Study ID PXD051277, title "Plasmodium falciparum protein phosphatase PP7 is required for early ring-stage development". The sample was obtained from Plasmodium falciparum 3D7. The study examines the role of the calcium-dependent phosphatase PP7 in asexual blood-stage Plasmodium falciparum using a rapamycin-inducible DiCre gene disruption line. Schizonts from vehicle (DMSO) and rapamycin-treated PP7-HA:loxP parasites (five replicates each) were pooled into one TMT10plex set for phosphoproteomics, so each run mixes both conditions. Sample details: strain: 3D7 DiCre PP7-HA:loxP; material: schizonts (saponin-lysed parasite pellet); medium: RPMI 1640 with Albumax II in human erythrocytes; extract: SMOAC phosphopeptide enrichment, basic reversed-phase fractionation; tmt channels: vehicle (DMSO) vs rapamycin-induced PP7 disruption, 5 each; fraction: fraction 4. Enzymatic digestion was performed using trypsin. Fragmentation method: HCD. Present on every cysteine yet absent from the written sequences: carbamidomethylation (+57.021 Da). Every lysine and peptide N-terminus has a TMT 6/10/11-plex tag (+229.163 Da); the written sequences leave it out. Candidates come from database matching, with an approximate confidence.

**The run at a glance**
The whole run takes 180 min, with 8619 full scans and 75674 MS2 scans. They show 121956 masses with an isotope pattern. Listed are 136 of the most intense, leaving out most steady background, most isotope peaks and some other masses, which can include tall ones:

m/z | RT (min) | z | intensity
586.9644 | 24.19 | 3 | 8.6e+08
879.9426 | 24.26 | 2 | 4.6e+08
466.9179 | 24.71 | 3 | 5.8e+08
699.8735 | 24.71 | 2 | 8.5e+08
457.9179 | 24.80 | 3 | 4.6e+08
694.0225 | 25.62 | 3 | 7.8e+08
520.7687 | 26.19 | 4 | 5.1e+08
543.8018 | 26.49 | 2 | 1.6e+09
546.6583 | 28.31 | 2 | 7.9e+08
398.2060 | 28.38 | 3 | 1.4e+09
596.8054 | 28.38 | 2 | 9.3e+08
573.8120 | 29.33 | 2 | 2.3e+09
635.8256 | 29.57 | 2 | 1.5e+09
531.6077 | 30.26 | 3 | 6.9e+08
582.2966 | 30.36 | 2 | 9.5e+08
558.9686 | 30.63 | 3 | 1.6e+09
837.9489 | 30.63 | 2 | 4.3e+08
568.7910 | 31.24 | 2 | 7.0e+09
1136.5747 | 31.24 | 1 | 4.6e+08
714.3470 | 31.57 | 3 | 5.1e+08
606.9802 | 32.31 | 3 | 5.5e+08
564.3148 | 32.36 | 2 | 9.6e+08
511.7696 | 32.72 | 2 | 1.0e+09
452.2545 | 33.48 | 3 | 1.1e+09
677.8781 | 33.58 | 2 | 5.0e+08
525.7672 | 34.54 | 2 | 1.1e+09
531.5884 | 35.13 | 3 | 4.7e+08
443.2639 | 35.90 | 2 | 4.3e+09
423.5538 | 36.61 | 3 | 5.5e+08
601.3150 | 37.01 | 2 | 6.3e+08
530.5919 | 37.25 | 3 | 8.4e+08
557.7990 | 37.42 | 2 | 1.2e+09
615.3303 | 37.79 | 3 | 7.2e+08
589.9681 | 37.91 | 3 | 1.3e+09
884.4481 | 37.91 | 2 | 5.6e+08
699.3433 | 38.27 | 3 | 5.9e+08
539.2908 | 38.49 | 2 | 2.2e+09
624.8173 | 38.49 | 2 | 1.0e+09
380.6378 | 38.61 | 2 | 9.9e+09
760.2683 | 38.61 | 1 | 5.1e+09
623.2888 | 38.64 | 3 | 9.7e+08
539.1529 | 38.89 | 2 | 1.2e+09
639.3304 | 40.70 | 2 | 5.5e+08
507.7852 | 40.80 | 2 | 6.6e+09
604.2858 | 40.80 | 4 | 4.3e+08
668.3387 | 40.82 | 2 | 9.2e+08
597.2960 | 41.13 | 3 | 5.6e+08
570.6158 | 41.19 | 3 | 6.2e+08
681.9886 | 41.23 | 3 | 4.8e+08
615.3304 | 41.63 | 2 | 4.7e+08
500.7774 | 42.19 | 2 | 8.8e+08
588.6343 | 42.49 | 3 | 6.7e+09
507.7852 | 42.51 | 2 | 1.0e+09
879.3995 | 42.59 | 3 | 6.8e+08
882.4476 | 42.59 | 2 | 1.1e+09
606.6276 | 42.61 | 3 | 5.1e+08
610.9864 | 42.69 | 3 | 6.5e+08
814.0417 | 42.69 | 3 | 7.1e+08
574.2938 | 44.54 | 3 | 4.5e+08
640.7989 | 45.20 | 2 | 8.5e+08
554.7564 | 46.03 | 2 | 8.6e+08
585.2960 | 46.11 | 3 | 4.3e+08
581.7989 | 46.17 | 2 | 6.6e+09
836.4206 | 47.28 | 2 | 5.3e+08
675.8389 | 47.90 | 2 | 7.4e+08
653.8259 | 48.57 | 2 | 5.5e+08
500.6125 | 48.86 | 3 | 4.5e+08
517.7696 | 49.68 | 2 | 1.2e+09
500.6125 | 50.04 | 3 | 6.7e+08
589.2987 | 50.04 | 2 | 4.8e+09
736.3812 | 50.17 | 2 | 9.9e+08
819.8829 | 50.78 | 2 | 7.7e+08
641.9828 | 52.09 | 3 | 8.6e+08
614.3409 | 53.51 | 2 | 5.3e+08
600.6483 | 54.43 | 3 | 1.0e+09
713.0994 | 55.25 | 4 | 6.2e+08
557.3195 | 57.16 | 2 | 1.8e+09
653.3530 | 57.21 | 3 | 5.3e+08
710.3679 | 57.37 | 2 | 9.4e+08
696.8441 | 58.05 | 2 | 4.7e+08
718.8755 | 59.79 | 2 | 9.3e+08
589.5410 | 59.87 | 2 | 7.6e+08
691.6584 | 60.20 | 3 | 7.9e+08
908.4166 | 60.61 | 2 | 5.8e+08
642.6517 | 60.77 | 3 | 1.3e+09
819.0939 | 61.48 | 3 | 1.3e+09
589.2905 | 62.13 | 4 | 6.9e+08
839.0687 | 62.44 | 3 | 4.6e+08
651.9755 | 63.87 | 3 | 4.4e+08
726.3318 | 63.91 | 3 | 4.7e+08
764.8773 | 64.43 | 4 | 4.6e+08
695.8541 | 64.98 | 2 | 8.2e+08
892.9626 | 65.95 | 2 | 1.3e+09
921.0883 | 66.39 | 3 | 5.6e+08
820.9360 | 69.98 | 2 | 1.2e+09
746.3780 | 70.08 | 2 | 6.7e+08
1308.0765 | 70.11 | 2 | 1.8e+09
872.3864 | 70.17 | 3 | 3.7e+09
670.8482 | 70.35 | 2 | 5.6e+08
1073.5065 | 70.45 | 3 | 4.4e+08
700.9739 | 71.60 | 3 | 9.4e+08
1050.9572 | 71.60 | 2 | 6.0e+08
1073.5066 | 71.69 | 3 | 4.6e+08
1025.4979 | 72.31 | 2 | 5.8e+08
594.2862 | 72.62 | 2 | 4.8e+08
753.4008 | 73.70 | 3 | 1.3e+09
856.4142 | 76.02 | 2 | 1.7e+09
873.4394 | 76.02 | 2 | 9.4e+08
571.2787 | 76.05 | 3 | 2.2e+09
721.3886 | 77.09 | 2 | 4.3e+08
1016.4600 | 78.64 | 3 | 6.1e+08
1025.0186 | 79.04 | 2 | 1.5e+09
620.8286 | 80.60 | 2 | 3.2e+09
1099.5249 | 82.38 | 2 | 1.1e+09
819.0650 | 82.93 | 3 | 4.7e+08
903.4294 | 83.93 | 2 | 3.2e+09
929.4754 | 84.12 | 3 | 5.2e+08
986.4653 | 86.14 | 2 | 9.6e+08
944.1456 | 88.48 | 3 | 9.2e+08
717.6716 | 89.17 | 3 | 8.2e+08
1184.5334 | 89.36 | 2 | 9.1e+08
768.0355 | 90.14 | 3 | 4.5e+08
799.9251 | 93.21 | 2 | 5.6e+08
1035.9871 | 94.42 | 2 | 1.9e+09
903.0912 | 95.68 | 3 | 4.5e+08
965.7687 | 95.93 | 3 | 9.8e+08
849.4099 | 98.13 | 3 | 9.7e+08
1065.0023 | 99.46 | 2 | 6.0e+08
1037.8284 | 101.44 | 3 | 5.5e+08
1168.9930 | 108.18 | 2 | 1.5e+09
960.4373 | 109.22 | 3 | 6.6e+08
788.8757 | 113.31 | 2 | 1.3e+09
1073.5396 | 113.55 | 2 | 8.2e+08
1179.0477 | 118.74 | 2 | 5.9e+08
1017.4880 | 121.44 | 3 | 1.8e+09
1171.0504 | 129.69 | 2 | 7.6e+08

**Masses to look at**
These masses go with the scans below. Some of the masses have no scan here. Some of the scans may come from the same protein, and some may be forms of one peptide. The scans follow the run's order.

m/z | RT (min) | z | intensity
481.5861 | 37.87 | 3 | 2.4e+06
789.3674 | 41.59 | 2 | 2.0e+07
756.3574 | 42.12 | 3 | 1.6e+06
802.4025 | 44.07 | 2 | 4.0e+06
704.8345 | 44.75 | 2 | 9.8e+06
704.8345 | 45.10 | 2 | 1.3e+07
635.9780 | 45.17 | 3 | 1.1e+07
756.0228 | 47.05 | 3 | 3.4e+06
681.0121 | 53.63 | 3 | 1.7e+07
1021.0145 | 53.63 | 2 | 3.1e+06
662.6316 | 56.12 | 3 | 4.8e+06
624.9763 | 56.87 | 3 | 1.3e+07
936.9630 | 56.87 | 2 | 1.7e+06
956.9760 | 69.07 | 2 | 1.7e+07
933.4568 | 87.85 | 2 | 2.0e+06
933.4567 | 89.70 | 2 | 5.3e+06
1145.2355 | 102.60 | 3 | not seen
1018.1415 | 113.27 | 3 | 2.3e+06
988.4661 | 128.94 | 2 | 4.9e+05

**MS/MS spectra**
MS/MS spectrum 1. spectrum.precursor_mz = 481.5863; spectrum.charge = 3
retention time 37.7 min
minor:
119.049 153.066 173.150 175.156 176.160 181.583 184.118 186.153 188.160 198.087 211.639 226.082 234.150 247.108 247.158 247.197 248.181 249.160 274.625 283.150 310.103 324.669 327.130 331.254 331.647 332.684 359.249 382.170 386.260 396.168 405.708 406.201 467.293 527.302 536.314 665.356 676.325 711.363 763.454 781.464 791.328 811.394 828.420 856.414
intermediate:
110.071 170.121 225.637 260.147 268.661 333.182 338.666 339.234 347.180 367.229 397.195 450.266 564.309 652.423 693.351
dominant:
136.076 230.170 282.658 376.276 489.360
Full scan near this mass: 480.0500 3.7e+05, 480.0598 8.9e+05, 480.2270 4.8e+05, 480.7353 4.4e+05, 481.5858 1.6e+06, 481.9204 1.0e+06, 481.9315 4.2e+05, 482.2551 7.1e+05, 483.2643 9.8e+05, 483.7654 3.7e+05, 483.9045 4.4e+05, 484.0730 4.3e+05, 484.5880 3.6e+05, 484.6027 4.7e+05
Rank 1: HT[+79.9663]NEYIK (prob. 0.99)
Explained peaks:
H immonium	110.071
Y immonium	136.076
b(1)^2	184.118
b(2)-H3PO4^2	225.637
tag ion	230.170
b(2)^2	274.625
b(3)-H3PO4^2	282.658
b(3)^2	331.647
a(1)	339.234
b(4)-H3PO4^2	347.180
y(1)-NH3	359.249
b(1)	367.229
y(1)	376.276
b(4)^2	396.168
b(2)-H3PO4	450.266
y(2)	489.360
b(3)-H3PO4	564.309
y(3)	652.423
b(4)-H3PO4	693.351
y(4)-H2O	763.454
y(4)	781.464
b(4)	791.328
b(5)-H3PO4	856.414

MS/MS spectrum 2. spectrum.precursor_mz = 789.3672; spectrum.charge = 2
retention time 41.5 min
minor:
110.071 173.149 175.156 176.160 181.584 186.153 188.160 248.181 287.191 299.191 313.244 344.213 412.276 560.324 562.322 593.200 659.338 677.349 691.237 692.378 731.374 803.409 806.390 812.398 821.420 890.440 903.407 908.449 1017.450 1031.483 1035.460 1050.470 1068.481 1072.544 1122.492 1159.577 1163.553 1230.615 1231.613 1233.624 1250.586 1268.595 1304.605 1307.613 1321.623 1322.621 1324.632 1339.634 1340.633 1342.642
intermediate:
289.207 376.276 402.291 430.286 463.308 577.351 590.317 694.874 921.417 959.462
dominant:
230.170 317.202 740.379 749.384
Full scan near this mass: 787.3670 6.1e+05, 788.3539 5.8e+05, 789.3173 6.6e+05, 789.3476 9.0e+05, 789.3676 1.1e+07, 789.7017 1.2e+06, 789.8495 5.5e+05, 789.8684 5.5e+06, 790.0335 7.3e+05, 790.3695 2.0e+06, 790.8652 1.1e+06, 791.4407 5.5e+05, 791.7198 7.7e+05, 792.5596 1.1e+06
Rank 1: SICS[+79.9663]EDNSK (prob. 0.99)
Explained peaks:
tag ion	230.170
a(1)	289.207
b(1)	317.202
y(1)	376.276
a(2)	402.291
b(2)-H2O	412.276
b(2)	430.286
y(2)	463.308
y(3)-NH3	560.324
a(3)	562.322
y(3)	577.351
b(3)	590.317
b(4)-H3PO4	659.338
y(4)	692.378
prec-H3PO4^2	740.379
y(5)-H2O	803.409
y(5)	821.420
y(6)-H3PO4	890.440
b(6)-H3PO4	903.407
b(7)-H3PO4	1017.450
y(7)-H3PO4	1050.470
y(8)-H3PO4	1163.553

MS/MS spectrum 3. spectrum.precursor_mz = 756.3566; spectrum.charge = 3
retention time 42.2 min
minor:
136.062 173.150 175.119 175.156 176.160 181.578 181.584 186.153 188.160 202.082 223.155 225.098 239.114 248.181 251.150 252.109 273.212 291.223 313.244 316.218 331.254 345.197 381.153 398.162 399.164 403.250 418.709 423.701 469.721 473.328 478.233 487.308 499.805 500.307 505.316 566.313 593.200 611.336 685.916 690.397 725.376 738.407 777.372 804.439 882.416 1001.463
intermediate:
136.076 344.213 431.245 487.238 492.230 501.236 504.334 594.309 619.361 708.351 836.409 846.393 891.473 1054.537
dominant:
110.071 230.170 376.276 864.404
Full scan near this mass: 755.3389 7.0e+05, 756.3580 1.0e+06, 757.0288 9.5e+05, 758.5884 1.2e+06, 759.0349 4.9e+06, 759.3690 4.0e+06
Rank 1: NSYNS[+79.9663]SHIYSNADQK picked at isotope +1 (prob. 0.65) or NSYNSS[+79.9663]HIYSNADQK picked at isotope +1 (prob. 0.30)
The peaks do not settle the modification site.
Explained peaks, taking the likeliest candidate:
H immonium	110.071
Y immonium	136.076
internal SN	202.082
internal HI-CO	223.155
internal SH	225.098
tag ion	230.170
internal HI	251.150
a(1)	316.218
b(1)	344.213
y(1)	376.276
a(2)	403.250
b(2)	431.245
internal IYSN	478.233
y(2)-NH3	487.308
b(7)-H3PO4^2	501.236
y(2)	504.334
a(3)	566.313
b(3)	594.309
y(3)	619.361
y(4)	690.397
b(4)	708.351
b(5)-H3PO4	777.372
y(5)	804.439
b(6)-H3PO4	864.404
y(6)	891.473
b(7)-H3PO4	1001.463
y(7)	1054.537

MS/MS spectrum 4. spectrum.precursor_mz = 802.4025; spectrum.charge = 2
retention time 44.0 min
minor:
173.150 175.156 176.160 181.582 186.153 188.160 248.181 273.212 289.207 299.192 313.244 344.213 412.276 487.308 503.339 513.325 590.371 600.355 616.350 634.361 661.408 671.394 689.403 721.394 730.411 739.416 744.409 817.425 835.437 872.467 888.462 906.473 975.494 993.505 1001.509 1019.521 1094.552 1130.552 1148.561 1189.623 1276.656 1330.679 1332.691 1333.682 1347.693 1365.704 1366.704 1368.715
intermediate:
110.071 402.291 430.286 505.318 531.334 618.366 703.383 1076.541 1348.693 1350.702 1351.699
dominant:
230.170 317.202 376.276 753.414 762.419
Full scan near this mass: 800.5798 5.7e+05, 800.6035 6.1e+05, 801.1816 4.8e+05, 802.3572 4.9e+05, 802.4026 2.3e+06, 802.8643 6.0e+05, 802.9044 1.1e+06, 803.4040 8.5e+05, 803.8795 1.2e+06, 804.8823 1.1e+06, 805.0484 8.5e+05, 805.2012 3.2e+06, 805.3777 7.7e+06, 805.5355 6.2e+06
Rank 1: SITSANS[+79.9663]EEK (prob. 0.98)
Explained peaks:
tag ion	230.170
a(1)	289.207
b(1)	317.202
y(1)	376.276
a(2)	402.291
b(2)-H2O	412.276
b(2)	430.286
y(2)-H2O	487.308
a(3)	503.339
y(2)	505.318
b(3)-H2O	513.325
b(3)	531.334
a(4)	590.371
b(4)-H2O	600.355
y(3)-H2O	616.350
b(4)	618.366
y(3)	634.361
a(5)	661.408
b(5)-H2O	671.394
b(5)	689.403
y(4)-H3PO4	703.383
prec-H3PO4^2	753.414
y(5)-H3PO4	817.425
b(7)-H3PO4	872.467
y(6)-H3PO4	888.462
y(7)-H3PO4	975.494
b(8)-H3PO4	1001.509
y(8)-H3PO4	1076.541
b(9)-H3PO4	1130.552
y(9)-H3PO4	1189.623

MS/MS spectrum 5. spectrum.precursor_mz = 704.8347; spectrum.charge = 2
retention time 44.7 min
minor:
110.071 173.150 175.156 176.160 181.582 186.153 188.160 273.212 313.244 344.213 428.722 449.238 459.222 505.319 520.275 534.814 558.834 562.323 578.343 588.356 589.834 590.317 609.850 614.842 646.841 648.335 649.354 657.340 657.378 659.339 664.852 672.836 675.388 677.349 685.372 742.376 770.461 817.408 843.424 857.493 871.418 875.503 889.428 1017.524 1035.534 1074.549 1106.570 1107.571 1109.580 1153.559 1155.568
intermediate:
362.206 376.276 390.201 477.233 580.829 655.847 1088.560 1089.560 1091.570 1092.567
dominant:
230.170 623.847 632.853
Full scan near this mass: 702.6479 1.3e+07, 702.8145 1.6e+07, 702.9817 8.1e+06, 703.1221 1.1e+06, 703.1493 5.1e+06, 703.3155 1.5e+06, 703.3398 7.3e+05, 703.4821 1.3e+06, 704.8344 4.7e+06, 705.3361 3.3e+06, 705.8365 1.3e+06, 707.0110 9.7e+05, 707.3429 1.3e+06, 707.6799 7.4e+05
Rank 1: CSLS[+79.9663]M[+15.9949]EK (prob. 0.99)
Explained peaks:
tag ion	230.170
a(1)	362.206
y(1)	376.276
b(1)	390.201
a(2)	449.238
b(2)-H2O	459.222
b(2)	477.233
y(2)	505.319
a(3)	562.323
y(3)-CH4SO	588.356
b(3)	590.317
prec-H3PO4^2	655.847
b(4)-H3PO4	659.339
prec-CH4SO^2	672.836

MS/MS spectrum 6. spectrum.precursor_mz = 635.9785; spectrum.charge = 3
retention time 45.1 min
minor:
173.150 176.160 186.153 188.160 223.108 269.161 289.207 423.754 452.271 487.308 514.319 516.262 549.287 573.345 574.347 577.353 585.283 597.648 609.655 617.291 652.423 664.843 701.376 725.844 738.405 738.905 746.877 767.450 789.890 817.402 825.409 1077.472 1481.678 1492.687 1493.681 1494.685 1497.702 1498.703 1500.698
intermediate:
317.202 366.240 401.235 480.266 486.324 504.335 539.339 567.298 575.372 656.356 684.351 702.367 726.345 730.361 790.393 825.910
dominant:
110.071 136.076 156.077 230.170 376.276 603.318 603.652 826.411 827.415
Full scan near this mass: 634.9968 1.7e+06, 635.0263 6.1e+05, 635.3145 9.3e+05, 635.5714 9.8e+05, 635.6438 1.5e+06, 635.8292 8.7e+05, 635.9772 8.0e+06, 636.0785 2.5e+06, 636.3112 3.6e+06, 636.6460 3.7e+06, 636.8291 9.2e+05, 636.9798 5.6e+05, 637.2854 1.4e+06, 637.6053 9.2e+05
Rank 1: SYSYYS[+79.9663]DRAQK (prob. 0.99)
Explained peaks:
Y immonium	136.076
tag ion	230.170
a(1)	289.207
b(1)	317.202
y(4)^2	366.240
y(1)	376.276
y(5)^2	423.754
a(2)	452.271
b(2)	480.266
y(2)-H2O	486.324
y(2)-NH3	487.308
y(2)	504.335
b(3)-H2O	549.287
b(3)	567.298
y(3)	575.372
prec-H3PO4^3	603.318
b(8)-H3PO4^2	617.291
y(9)-H3PO4^2	664.843
a(4)	702.367
b(4)	730.361
b(7)-H3PO4	1077.472

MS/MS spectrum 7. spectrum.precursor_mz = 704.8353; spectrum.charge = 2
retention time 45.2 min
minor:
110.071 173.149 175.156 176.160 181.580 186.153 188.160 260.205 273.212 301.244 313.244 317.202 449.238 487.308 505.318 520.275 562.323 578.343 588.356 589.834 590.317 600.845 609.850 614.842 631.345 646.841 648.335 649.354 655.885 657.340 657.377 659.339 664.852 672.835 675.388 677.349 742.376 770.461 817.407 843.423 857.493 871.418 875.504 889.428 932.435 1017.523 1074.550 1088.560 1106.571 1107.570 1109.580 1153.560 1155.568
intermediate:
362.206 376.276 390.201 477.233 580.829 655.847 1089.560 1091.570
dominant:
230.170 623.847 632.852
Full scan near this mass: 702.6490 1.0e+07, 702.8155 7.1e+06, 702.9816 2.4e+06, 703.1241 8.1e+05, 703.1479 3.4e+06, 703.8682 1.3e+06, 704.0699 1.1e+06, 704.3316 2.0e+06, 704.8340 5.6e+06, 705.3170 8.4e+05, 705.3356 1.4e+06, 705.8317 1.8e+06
The same precursor as scan 5. The peaks in common include that scan's b(1), b(2), b(3), y(1) and y(2).
Rank 1: CSLS[+79.9663]M[+15.9949]EK (prob. 0.99)
Explained peaks:
tag ion	230.170
a(1)	362.206
y(1)	376.276
b(1)	390.201
a(2)	449.238
b(2)	477.233
y(2)-H2O	487.308
y(2)	505.318
a(3)	562.323
y(3)-CH4SO	588.356
b(3)	590.317
prec-H3PO4^2	655.847
b(4)-H3PO4	659.339
prec-CH4SO^2	672.835
y(5)	932.435

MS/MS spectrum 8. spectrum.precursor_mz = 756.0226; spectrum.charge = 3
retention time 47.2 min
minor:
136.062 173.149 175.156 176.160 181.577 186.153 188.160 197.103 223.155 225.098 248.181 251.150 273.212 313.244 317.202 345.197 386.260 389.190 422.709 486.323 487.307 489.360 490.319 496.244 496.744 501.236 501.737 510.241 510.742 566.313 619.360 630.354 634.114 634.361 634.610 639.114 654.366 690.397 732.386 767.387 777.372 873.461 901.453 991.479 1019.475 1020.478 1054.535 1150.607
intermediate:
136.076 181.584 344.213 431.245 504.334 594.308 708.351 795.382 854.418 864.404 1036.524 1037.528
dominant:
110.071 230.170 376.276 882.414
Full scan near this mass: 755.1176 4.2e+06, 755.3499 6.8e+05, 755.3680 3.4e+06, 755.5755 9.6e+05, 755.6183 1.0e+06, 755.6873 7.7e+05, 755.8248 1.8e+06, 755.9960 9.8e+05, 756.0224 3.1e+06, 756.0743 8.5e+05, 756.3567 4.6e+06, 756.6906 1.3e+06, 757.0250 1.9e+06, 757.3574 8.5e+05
Rank 1: NSYNSSHIYS[+79.9663]NADQK (prob. 0.98)
Explained peaks:
H immonium	110.071
Y immonium	136.076
internal SH-CO	197.103
internal HI-CO	223.155
internal SH	225.098
tag ion	230.170
internal HI	251.150
b(1)	344.213
y(1)	376.276
b(2)	431.245
y(2)-H2O	486.323
y(2)-NH3	487.307
b(7)-H2O^2	501.236
b(7)-H2O^2+i	501.737
y(2)	504.334
b(7)^2	510.241
a(3)	566.313
b(3)	594.308
y(3)	619.360
y(4)	690.397
b(4)	708.351
a(5)	767.387
b(5)-H2O	777.372
b(5)	795.382
a(6)	854.418
b(6)-H2O	864.404
y(6)-H3PO4	873.461
b(6)	882.414
a(7)	991.479
b(7)	1019.475
y(7)-H3PO4	1036.524
y(7)-H3PO4+i	1037.528

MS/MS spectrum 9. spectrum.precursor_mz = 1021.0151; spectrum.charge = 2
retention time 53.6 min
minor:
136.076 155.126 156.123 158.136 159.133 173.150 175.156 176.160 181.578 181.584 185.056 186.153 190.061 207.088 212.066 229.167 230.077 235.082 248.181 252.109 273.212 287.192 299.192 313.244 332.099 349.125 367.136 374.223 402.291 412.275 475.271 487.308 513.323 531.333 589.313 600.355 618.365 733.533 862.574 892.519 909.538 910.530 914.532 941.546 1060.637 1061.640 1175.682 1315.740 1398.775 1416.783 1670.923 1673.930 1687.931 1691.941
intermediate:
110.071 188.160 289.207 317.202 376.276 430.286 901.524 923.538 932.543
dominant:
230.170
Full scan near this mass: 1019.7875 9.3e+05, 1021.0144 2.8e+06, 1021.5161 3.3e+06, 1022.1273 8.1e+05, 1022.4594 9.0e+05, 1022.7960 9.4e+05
Relative to scan 4, this peptide measures about 437.23 Da heavier. Recurring here: scan 4's b(1), b(2), b(3) and y(1).
Rank 1: SITS[+79.9663]ANS[+79.9663]EEKK (prob. 0.95)
Explained peaks:
tag ion	230.170
a(1)	289.207
b(1)	317.202
y(1)	376.276
a(2)	402.291
b(2)-H2O	412.275
b(2)	430.286
b(3)-H2O	513.323
b(3)	531.333
b(4)-H3PO4	600.355
y(2)	733.533
y(3)	862.574
y(5)-H3PO4	1060.637

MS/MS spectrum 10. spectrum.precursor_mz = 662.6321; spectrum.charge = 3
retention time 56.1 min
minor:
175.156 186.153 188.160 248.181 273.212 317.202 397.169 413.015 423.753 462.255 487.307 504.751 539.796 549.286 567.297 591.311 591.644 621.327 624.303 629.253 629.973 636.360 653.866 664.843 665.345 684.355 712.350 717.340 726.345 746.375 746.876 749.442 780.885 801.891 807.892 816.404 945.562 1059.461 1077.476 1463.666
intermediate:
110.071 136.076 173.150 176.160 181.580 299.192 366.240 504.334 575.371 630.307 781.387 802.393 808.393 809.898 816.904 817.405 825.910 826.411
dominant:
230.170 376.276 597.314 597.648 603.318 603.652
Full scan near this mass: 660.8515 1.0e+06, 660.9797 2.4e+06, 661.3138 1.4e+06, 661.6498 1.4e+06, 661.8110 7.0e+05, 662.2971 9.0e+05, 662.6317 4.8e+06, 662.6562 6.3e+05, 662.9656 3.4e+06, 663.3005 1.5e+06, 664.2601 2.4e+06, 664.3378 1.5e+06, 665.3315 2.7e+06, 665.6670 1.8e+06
Against scan 6, this peptide measures about 79.96 Da heavier. Recurring here: that scan's y(1), y(2), y(3), y(4)^2 and y(5)^2. Moved by the same mass: scan 6's b(1) to 397.169.
Rank 1: S[+79.9663]YSYYS[+79.9663]DRAQK (prob. 0.99)
Explained peaks:
Y immonium	136.076
tag ion	230.170
y(4)^2	366.240
y(1)	376.276
b(1)	397.169
y(5)^2	423.753
b(2)-H3PO4	462.255
y(2)-NH3	487.307
y(2)	504.334
y(7)-H3PO4^2	539.796
b(3)-H3PO4	549.286
y(3)	575.371
y(8)-H3PO4^2	621.327
b(3)-H2O	629.253
prec-H3PO4^3	629.973
y(9)-H3PO4^2	664.843
y(9)-H3PO4^2+i	665.345
b(4)-H3PO4	712.350
y(10)-H3PO4^2	746.375
y(10)-H3PO4^2+i	746.876

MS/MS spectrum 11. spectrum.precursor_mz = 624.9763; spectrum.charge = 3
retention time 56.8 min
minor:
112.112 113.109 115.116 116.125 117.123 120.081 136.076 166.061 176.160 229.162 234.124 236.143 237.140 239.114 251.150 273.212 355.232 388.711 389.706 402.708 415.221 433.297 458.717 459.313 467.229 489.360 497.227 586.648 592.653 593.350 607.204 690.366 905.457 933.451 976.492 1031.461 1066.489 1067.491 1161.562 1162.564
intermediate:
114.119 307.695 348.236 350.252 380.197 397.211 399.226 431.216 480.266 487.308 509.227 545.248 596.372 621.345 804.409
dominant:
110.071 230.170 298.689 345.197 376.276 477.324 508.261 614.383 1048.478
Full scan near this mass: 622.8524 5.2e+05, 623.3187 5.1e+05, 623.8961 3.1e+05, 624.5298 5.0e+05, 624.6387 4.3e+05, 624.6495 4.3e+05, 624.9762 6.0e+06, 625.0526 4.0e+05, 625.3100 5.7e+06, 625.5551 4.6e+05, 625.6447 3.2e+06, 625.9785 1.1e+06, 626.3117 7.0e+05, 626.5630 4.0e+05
Rank 1: DYIS[+79.9663]NEDIHTK (prob. 0.99)
Explained peaks:
H immonium	110.071
Y immonium	136.076
tag ion	230.170
internal HT	239.114
internal IH	251.150
y(3)-H2O^2	298.689
y(3)^2	307.695
b(1)	345.197
y(4)-H2O^2	355.232
y(1)	376.276
y(2)-H2O	459.313
y(2)	477.324
a(2)	480.266
b(2)	508.261
a(3)	593.350
y(3)-H2O	596.372
y(3)	614.383
b(3)	621.345
b(4)-H3PO4	690.366
b(5)-H3PO4	804.409
b(6)-H3PO4	933.451
b(7)-H3PO4	1048.478
b(8)-H3PO4	1161.562
b(8)-H3PO4+i	1162.564

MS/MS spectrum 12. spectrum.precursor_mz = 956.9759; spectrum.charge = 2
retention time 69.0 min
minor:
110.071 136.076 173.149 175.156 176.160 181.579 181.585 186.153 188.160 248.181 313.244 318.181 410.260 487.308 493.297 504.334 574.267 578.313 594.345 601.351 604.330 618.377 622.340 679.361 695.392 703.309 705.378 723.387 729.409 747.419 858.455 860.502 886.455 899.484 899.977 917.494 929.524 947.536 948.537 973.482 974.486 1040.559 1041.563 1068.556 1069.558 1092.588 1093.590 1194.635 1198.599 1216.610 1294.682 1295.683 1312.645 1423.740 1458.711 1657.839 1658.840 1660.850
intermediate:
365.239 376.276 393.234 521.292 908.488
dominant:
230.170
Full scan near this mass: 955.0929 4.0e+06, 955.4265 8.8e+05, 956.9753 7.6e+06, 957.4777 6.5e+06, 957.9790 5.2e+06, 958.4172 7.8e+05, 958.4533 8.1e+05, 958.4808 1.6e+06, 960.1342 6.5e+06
Rank 1: YQTTYS[+79.9663]IENQK (prob. 0.98)
Explained peaks:
Y immonium	136.076
tag ion	230.170
a(1)	365.239
y(1)	376.276
b(1)	393.234
y(2)-NH3	487.308
a(2)	493.297
y(2)	504.334
b(2)	521.292
a(3)	594.345
y(3)-NH3	601.351
b(3)-H2O	604.330
y(3)	618.377
b(3)	622.340
a(4)	695.392
b(4)-H2O	705.378
b(4)	723.387
y(4)-H2O	729.409
y(4)	747.419
a(5)	858.455
y(5)	860.502
b(5)	886.455
y(6)-H3PO4	929.524
b(7)-H3PO4	1068.556
y(7)-H3PO4	1092.588
y(9)-H3PO4	1294.682
y(9)-H3PO4+i	1295.683

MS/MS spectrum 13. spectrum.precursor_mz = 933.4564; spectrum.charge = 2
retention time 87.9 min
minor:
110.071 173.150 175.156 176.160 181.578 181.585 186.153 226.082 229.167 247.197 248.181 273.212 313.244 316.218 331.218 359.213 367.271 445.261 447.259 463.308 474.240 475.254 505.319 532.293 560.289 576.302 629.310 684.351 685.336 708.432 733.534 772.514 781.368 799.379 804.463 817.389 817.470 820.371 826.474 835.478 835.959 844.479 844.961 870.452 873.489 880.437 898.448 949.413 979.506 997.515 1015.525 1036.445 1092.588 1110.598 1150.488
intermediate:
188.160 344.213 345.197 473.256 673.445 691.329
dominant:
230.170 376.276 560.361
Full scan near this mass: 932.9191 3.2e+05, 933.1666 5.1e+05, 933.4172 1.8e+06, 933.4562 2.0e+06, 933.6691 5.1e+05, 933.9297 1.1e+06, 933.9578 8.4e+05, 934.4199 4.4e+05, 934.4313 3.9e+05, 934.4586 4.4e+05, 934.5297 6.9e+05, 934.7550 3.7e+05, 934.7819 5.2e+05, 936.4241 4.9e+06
Rank 1: DQSS[+79.9663]TS[+79.9663]VVIPSK (prob. 0.45) or DQSS[+79.9663]T[+79.9663]SVVIPSK (prob. 0.30) or DQSST[+79.9663]S[+79.9663]VVIPSK (prob. 0.15)
The peaks do not settle the modification site.
Explained peaks, taking the likeliest candidate:
tag ion	230.170
b(1)	345.197
y(1)	376.276
a(2)	445.261
y(2)	463.308
b(2)	473.256
a(3)	532.293
b(3)	560.289
y(3)	560.361
b(4)-H3PO4	629.310
y(4)	673.445
y(5)	772.514

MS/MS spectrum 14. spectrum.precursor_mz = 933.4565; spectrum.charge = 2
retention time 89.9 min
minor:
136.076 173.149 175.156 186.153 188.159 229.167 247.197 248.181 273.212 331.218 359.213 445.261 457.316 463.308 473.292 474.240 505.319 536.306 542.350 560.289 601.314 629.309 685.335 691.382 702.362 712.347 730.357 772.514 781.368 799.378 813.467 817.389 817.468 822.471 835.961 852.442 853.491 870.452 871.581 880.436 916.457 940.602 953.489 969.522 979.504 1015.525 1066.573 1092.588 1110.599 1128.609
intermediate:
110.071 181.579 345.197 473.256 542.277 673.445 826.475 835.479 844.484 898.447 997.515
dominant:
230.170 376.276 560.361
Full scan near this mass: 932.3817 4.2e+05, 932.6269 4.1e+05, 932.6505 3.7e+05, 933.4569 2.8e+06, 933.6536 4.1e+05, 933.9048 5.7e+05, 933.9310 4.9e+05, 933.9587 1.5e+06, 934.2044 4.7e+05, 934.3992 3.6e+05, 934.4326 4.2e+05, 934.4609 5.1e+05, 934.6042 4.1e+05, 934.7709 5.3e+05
Rank 1: DQSS[+79.9663]TS[+79.9663]VVIPSK (prob. 0.60) or DQSST[+79.9663]S[+79.9663]VVIPSK (prob. 0.25) or DQS[+79.9663]STS[+79.9663]VVIPSK (prob. 0.15)
The peaks do not settle the modification site.
Explained peaks, taking the likeliest candidate:
tag ion	230.170
b(1)	345.197
y(1)	376.276
a(2)	445.261
y(2)	463.308
b(2)	473.256
b(3)-H2O	542.277
y(3)-H2O	542.350
b(3)	560.289
y(3)	560.361
b(4)-H3PO4	629.309
y(4)	673.445
b(5)-H3PO4	730.357
y(5)	772.514
y(6)	871.581
y(7)-H3PO4	940.602

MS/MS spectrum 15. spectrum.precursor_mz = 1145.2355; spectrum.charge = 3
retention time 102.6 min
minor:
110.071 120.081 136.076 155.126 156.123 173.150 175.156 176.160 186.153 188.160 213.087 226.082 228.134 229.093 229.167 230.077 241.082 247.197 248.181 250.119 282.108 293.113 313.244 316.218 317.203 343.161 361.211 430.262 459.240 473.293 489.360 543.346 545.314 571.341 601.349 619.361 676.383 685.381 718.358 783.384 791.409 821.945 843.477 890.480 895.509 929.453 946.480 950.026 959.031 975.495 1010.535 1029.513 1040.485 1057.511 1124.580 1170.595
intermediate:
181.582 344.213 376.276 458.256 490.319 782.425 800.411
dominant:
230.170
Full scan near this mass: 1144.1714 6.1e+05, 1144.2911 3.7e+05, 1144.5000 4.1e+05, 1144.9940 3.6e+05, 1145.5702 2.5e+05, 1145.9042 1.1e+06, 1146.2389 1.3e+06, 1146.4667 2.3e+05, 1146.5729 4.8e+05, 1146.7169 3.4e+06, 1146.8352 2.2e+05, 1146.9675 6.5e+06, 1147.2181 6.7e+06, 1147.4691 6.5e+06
Rank 1: NNINDEQIKNGTTS[+79.9663]EINDIYENK (prob. 0.50) or NNINDEQIKNGTT[+79.9663]SEINDIYENK (prob. 0.25) or NNINDEQIKNGT[+79.9663]TSEINDIYENK (prob. 0.25)
The peaks do not settle the modification site.
Explained peaks, taking the likeliest candidate:
Y immonium	136.076
internal NI	228.134
internal ND	230.077
tag ion	230.170
internal YE	293.113
a(1)	316.218
internal IND	343.161
b(1)	344.213
y(1)	376.276
a(2)	430.262
b(2)	458.256
y(2)-NH3	473.293
y(2)	490.319
a(3)	543.346
b(3)	571.341
y(3)-H2O	601.349
y(3)	619.361
b(4)	685.381
y(4)	782.425
b(5)-NH3	783.384
b(5)	800.411
y(5)	895.509
b(6)	929.453
y(6)	1010.535
a(7)	1029.513
b(7)-NH3	1040.485
b(7)	1057.511
y(7)	1124.580
b(8)	1170.595

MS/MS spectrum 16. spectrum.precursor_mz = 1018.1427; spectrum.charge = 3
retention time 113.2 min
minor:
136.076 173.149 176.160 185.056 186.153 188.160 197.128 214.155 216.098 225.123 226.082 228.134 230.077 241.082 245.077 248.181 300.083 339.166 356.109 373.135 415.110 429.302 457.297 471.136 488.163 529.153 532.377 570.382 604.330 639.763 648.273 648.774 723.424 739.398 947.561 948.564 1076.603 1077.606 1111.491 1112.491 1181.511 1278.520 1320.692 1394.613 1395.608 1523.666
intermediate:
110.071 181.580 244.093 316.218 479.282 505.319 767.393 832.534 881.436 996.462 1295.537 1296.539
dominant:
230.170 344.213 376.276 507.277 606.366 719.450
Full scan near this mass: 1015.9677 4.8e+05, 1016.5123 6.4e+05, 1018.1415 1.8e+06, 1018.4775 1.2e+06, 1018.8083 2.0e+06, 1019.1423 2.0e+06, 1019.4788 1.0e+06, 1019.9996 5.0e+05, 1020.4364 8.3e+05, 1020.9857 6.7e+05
Rank 1: NYPYNDDS[+79.9663]DVQLNEEDIITEK (prob. 0.99)
Explained peaks:
Y immonium	136.076
internal NE-CO	216.098
internal NE-H2O	226.082
internal VQ	228.134
internal ND	230.077
tag ion	230.170
internal NE	244.093
internal ED	245.077
a(1)	316.218
b(1)	344.213
internal NEE	373.135
y(1)	376.276
a(2)	479.282
internal NEED	488.163
y(2)	505.319
b(2)	507.277
b(3)	604.330
y(3)	606.366
y(4)	719.450
a(4)	739.398
b(4)	767.393
y(5)	832.534
b(5)	881.436
y(6)	947.561
y(6)+i	948.564
b(6)	996.462
y(7)	1076.603
y(7)+i	1077.606
b(7)	1111.491
b(7)+i	1112.491
b(9)-H3PO4	1295.537
b(9)-H3PO4+i	1296.539
b(10)-H3PO4	1394.613
b(10)-H3PO4+i	1395.608

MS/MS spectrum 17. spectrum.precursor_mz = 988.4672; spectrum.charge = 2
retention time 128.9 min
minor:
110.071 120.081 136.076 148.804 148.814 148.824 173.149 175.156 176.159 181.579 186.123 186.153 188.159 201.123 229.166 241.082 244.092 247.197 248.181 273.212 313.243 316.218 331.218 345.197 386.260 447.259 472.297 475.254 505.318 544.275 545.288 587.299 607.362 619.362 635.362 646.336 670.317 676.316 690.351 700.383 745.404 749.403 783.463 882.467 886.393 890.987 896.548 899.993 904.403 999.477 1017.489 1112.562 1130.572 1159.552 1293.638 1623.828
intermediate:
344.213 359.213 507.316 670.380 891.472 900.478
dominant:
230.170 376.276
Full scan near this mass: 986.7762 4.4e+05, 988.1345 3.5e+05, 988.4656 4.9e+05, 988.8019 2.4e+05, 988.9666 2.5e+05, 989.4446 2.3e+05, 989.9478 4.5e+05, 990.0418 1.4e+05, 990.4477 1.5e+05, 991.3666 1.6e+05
Rank 1: EIYNLS[+79.9663]FT[+79.9663]NEK (prob. 0.99)
Explained peaks:
F immonium	120.081
Y immonium	136.076
tag ion	230.170
a(1)	331.218
b(1)	359.213
y(1)	376.276
b(2)	472.297
y(2)	505.318
a(3)	607.362
y(3)	619.362
b(3)	635.362
b(4)	749.403

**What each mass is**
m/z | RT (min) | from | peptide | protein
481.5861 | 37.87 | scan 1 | HT[+79.9663]NEYIK | Basal complex protein BCP1 (Q8ILA2)
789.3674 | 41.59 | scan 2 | SICS[+79.9663]EDNSK | Basal complex protein BCP1 (Q8ILA2)
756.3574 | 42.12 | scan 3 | NSYNS[+79.9663]SHIYSNADQK picked at isotope +1 (site uncertain) | Uncharacterized protein (Q8IHW8)
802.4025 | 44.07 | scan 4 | SITSANS[+79.9663]EEK | Basal complex protein BCP1 (Q8ILA2)
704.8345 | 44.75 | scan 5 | CSLS[+79.9663]M[+15.9949]EK | Basal complex protein BCP1 (Q8ILA2)
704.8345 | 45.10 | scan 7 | CSLS[+79.9663]M[+15.9949]EK | Basal complex protein BCP1 (Q8ILA2)
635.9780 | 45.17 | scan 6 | SYSYYS[+79.9663]DRAQK | Basal complex protein BCP1 (Q8ILA2)
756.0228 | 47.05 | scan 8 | NSYNSSHIYS[+79.9663]NADQK | Uncharacterized protein (Q8IHW8)
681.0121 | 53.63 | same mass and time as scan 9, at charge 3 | SITS[+79.9663]ANS[+79.9663]EEKK | Basal complex protein BCP1 (Q8ILA2)
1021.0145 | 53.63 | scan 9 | SITS[+79.9663]ANS[+79.9663]EEKK | Basal complex protein BCP1 (Q8ILA2)
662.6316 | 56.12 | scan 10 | S[+79.9663]YSYYS[+79.9663]DRAQK | Basal complex protein BCP1 (Q8ILA2)
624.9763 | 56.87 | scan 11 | DYIS[+79.9663]NEDIHTK | Basal complex protein BCP1 (Q8ILA2)
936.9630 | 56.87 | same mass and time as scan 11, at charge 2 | DYIS[+79.9663]NEDIHTK | Basal complex protein BCP1 (Q8ILA2)
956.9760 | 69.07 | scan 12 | YQTTYS[+79.9663]IENQK | Uncharacterized protein (Q8IHW8)
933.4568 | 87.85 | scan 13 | DQSS[+79.9663]TS[+79.9663]VVIPSK (site uncertain) | Basal complex protein BCP1 (Q8ILA2)
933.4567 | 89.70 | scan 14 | DQSS[+79.9663]TS[+79.9663]VVIPSK (site uncertain) | Basal complex protein BCP1 (Q8ILA2)
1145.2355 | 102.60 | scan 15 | NNINDEQIKNGTTS[+79.9663]EINDIYENK (site uncertain) | Uncharacterized protein (Q8IHW8)
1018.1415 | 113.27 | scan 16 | NYPYNDDS[+79.9663]DVQLNEEDIITEK | Basal complex protein BCP1 (Q8ILA2)
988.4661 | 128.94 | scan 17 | EIYNLS[+79.9663]FT[+79.9663]NEK | Basal complex protein BCP1 (Q8ILA2)

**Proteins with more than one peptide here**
- Scans 1, 2, 4, 5, 6, 7, 9, 10, 11, 13, 14, 16 and 17: 10 peptides of Basal complex protein BCP1 (PF3D7_1436200, Q8ILA2). These scans cover residues 886-896, 903-911, 925-935, 1000-1011, 1052-1058, 1148-1168, 1805-1815, 1826-1832 and 2083-2093 of its 2269 residues.
- Scans 3, 8, 12 and 15: 3 peptides of Uncharacterized protein (PF3D7_1139800, Q8IHW8). These scans cover residues 1142-1164, 1177-1191 and 1948-1958 of its 2213 residues.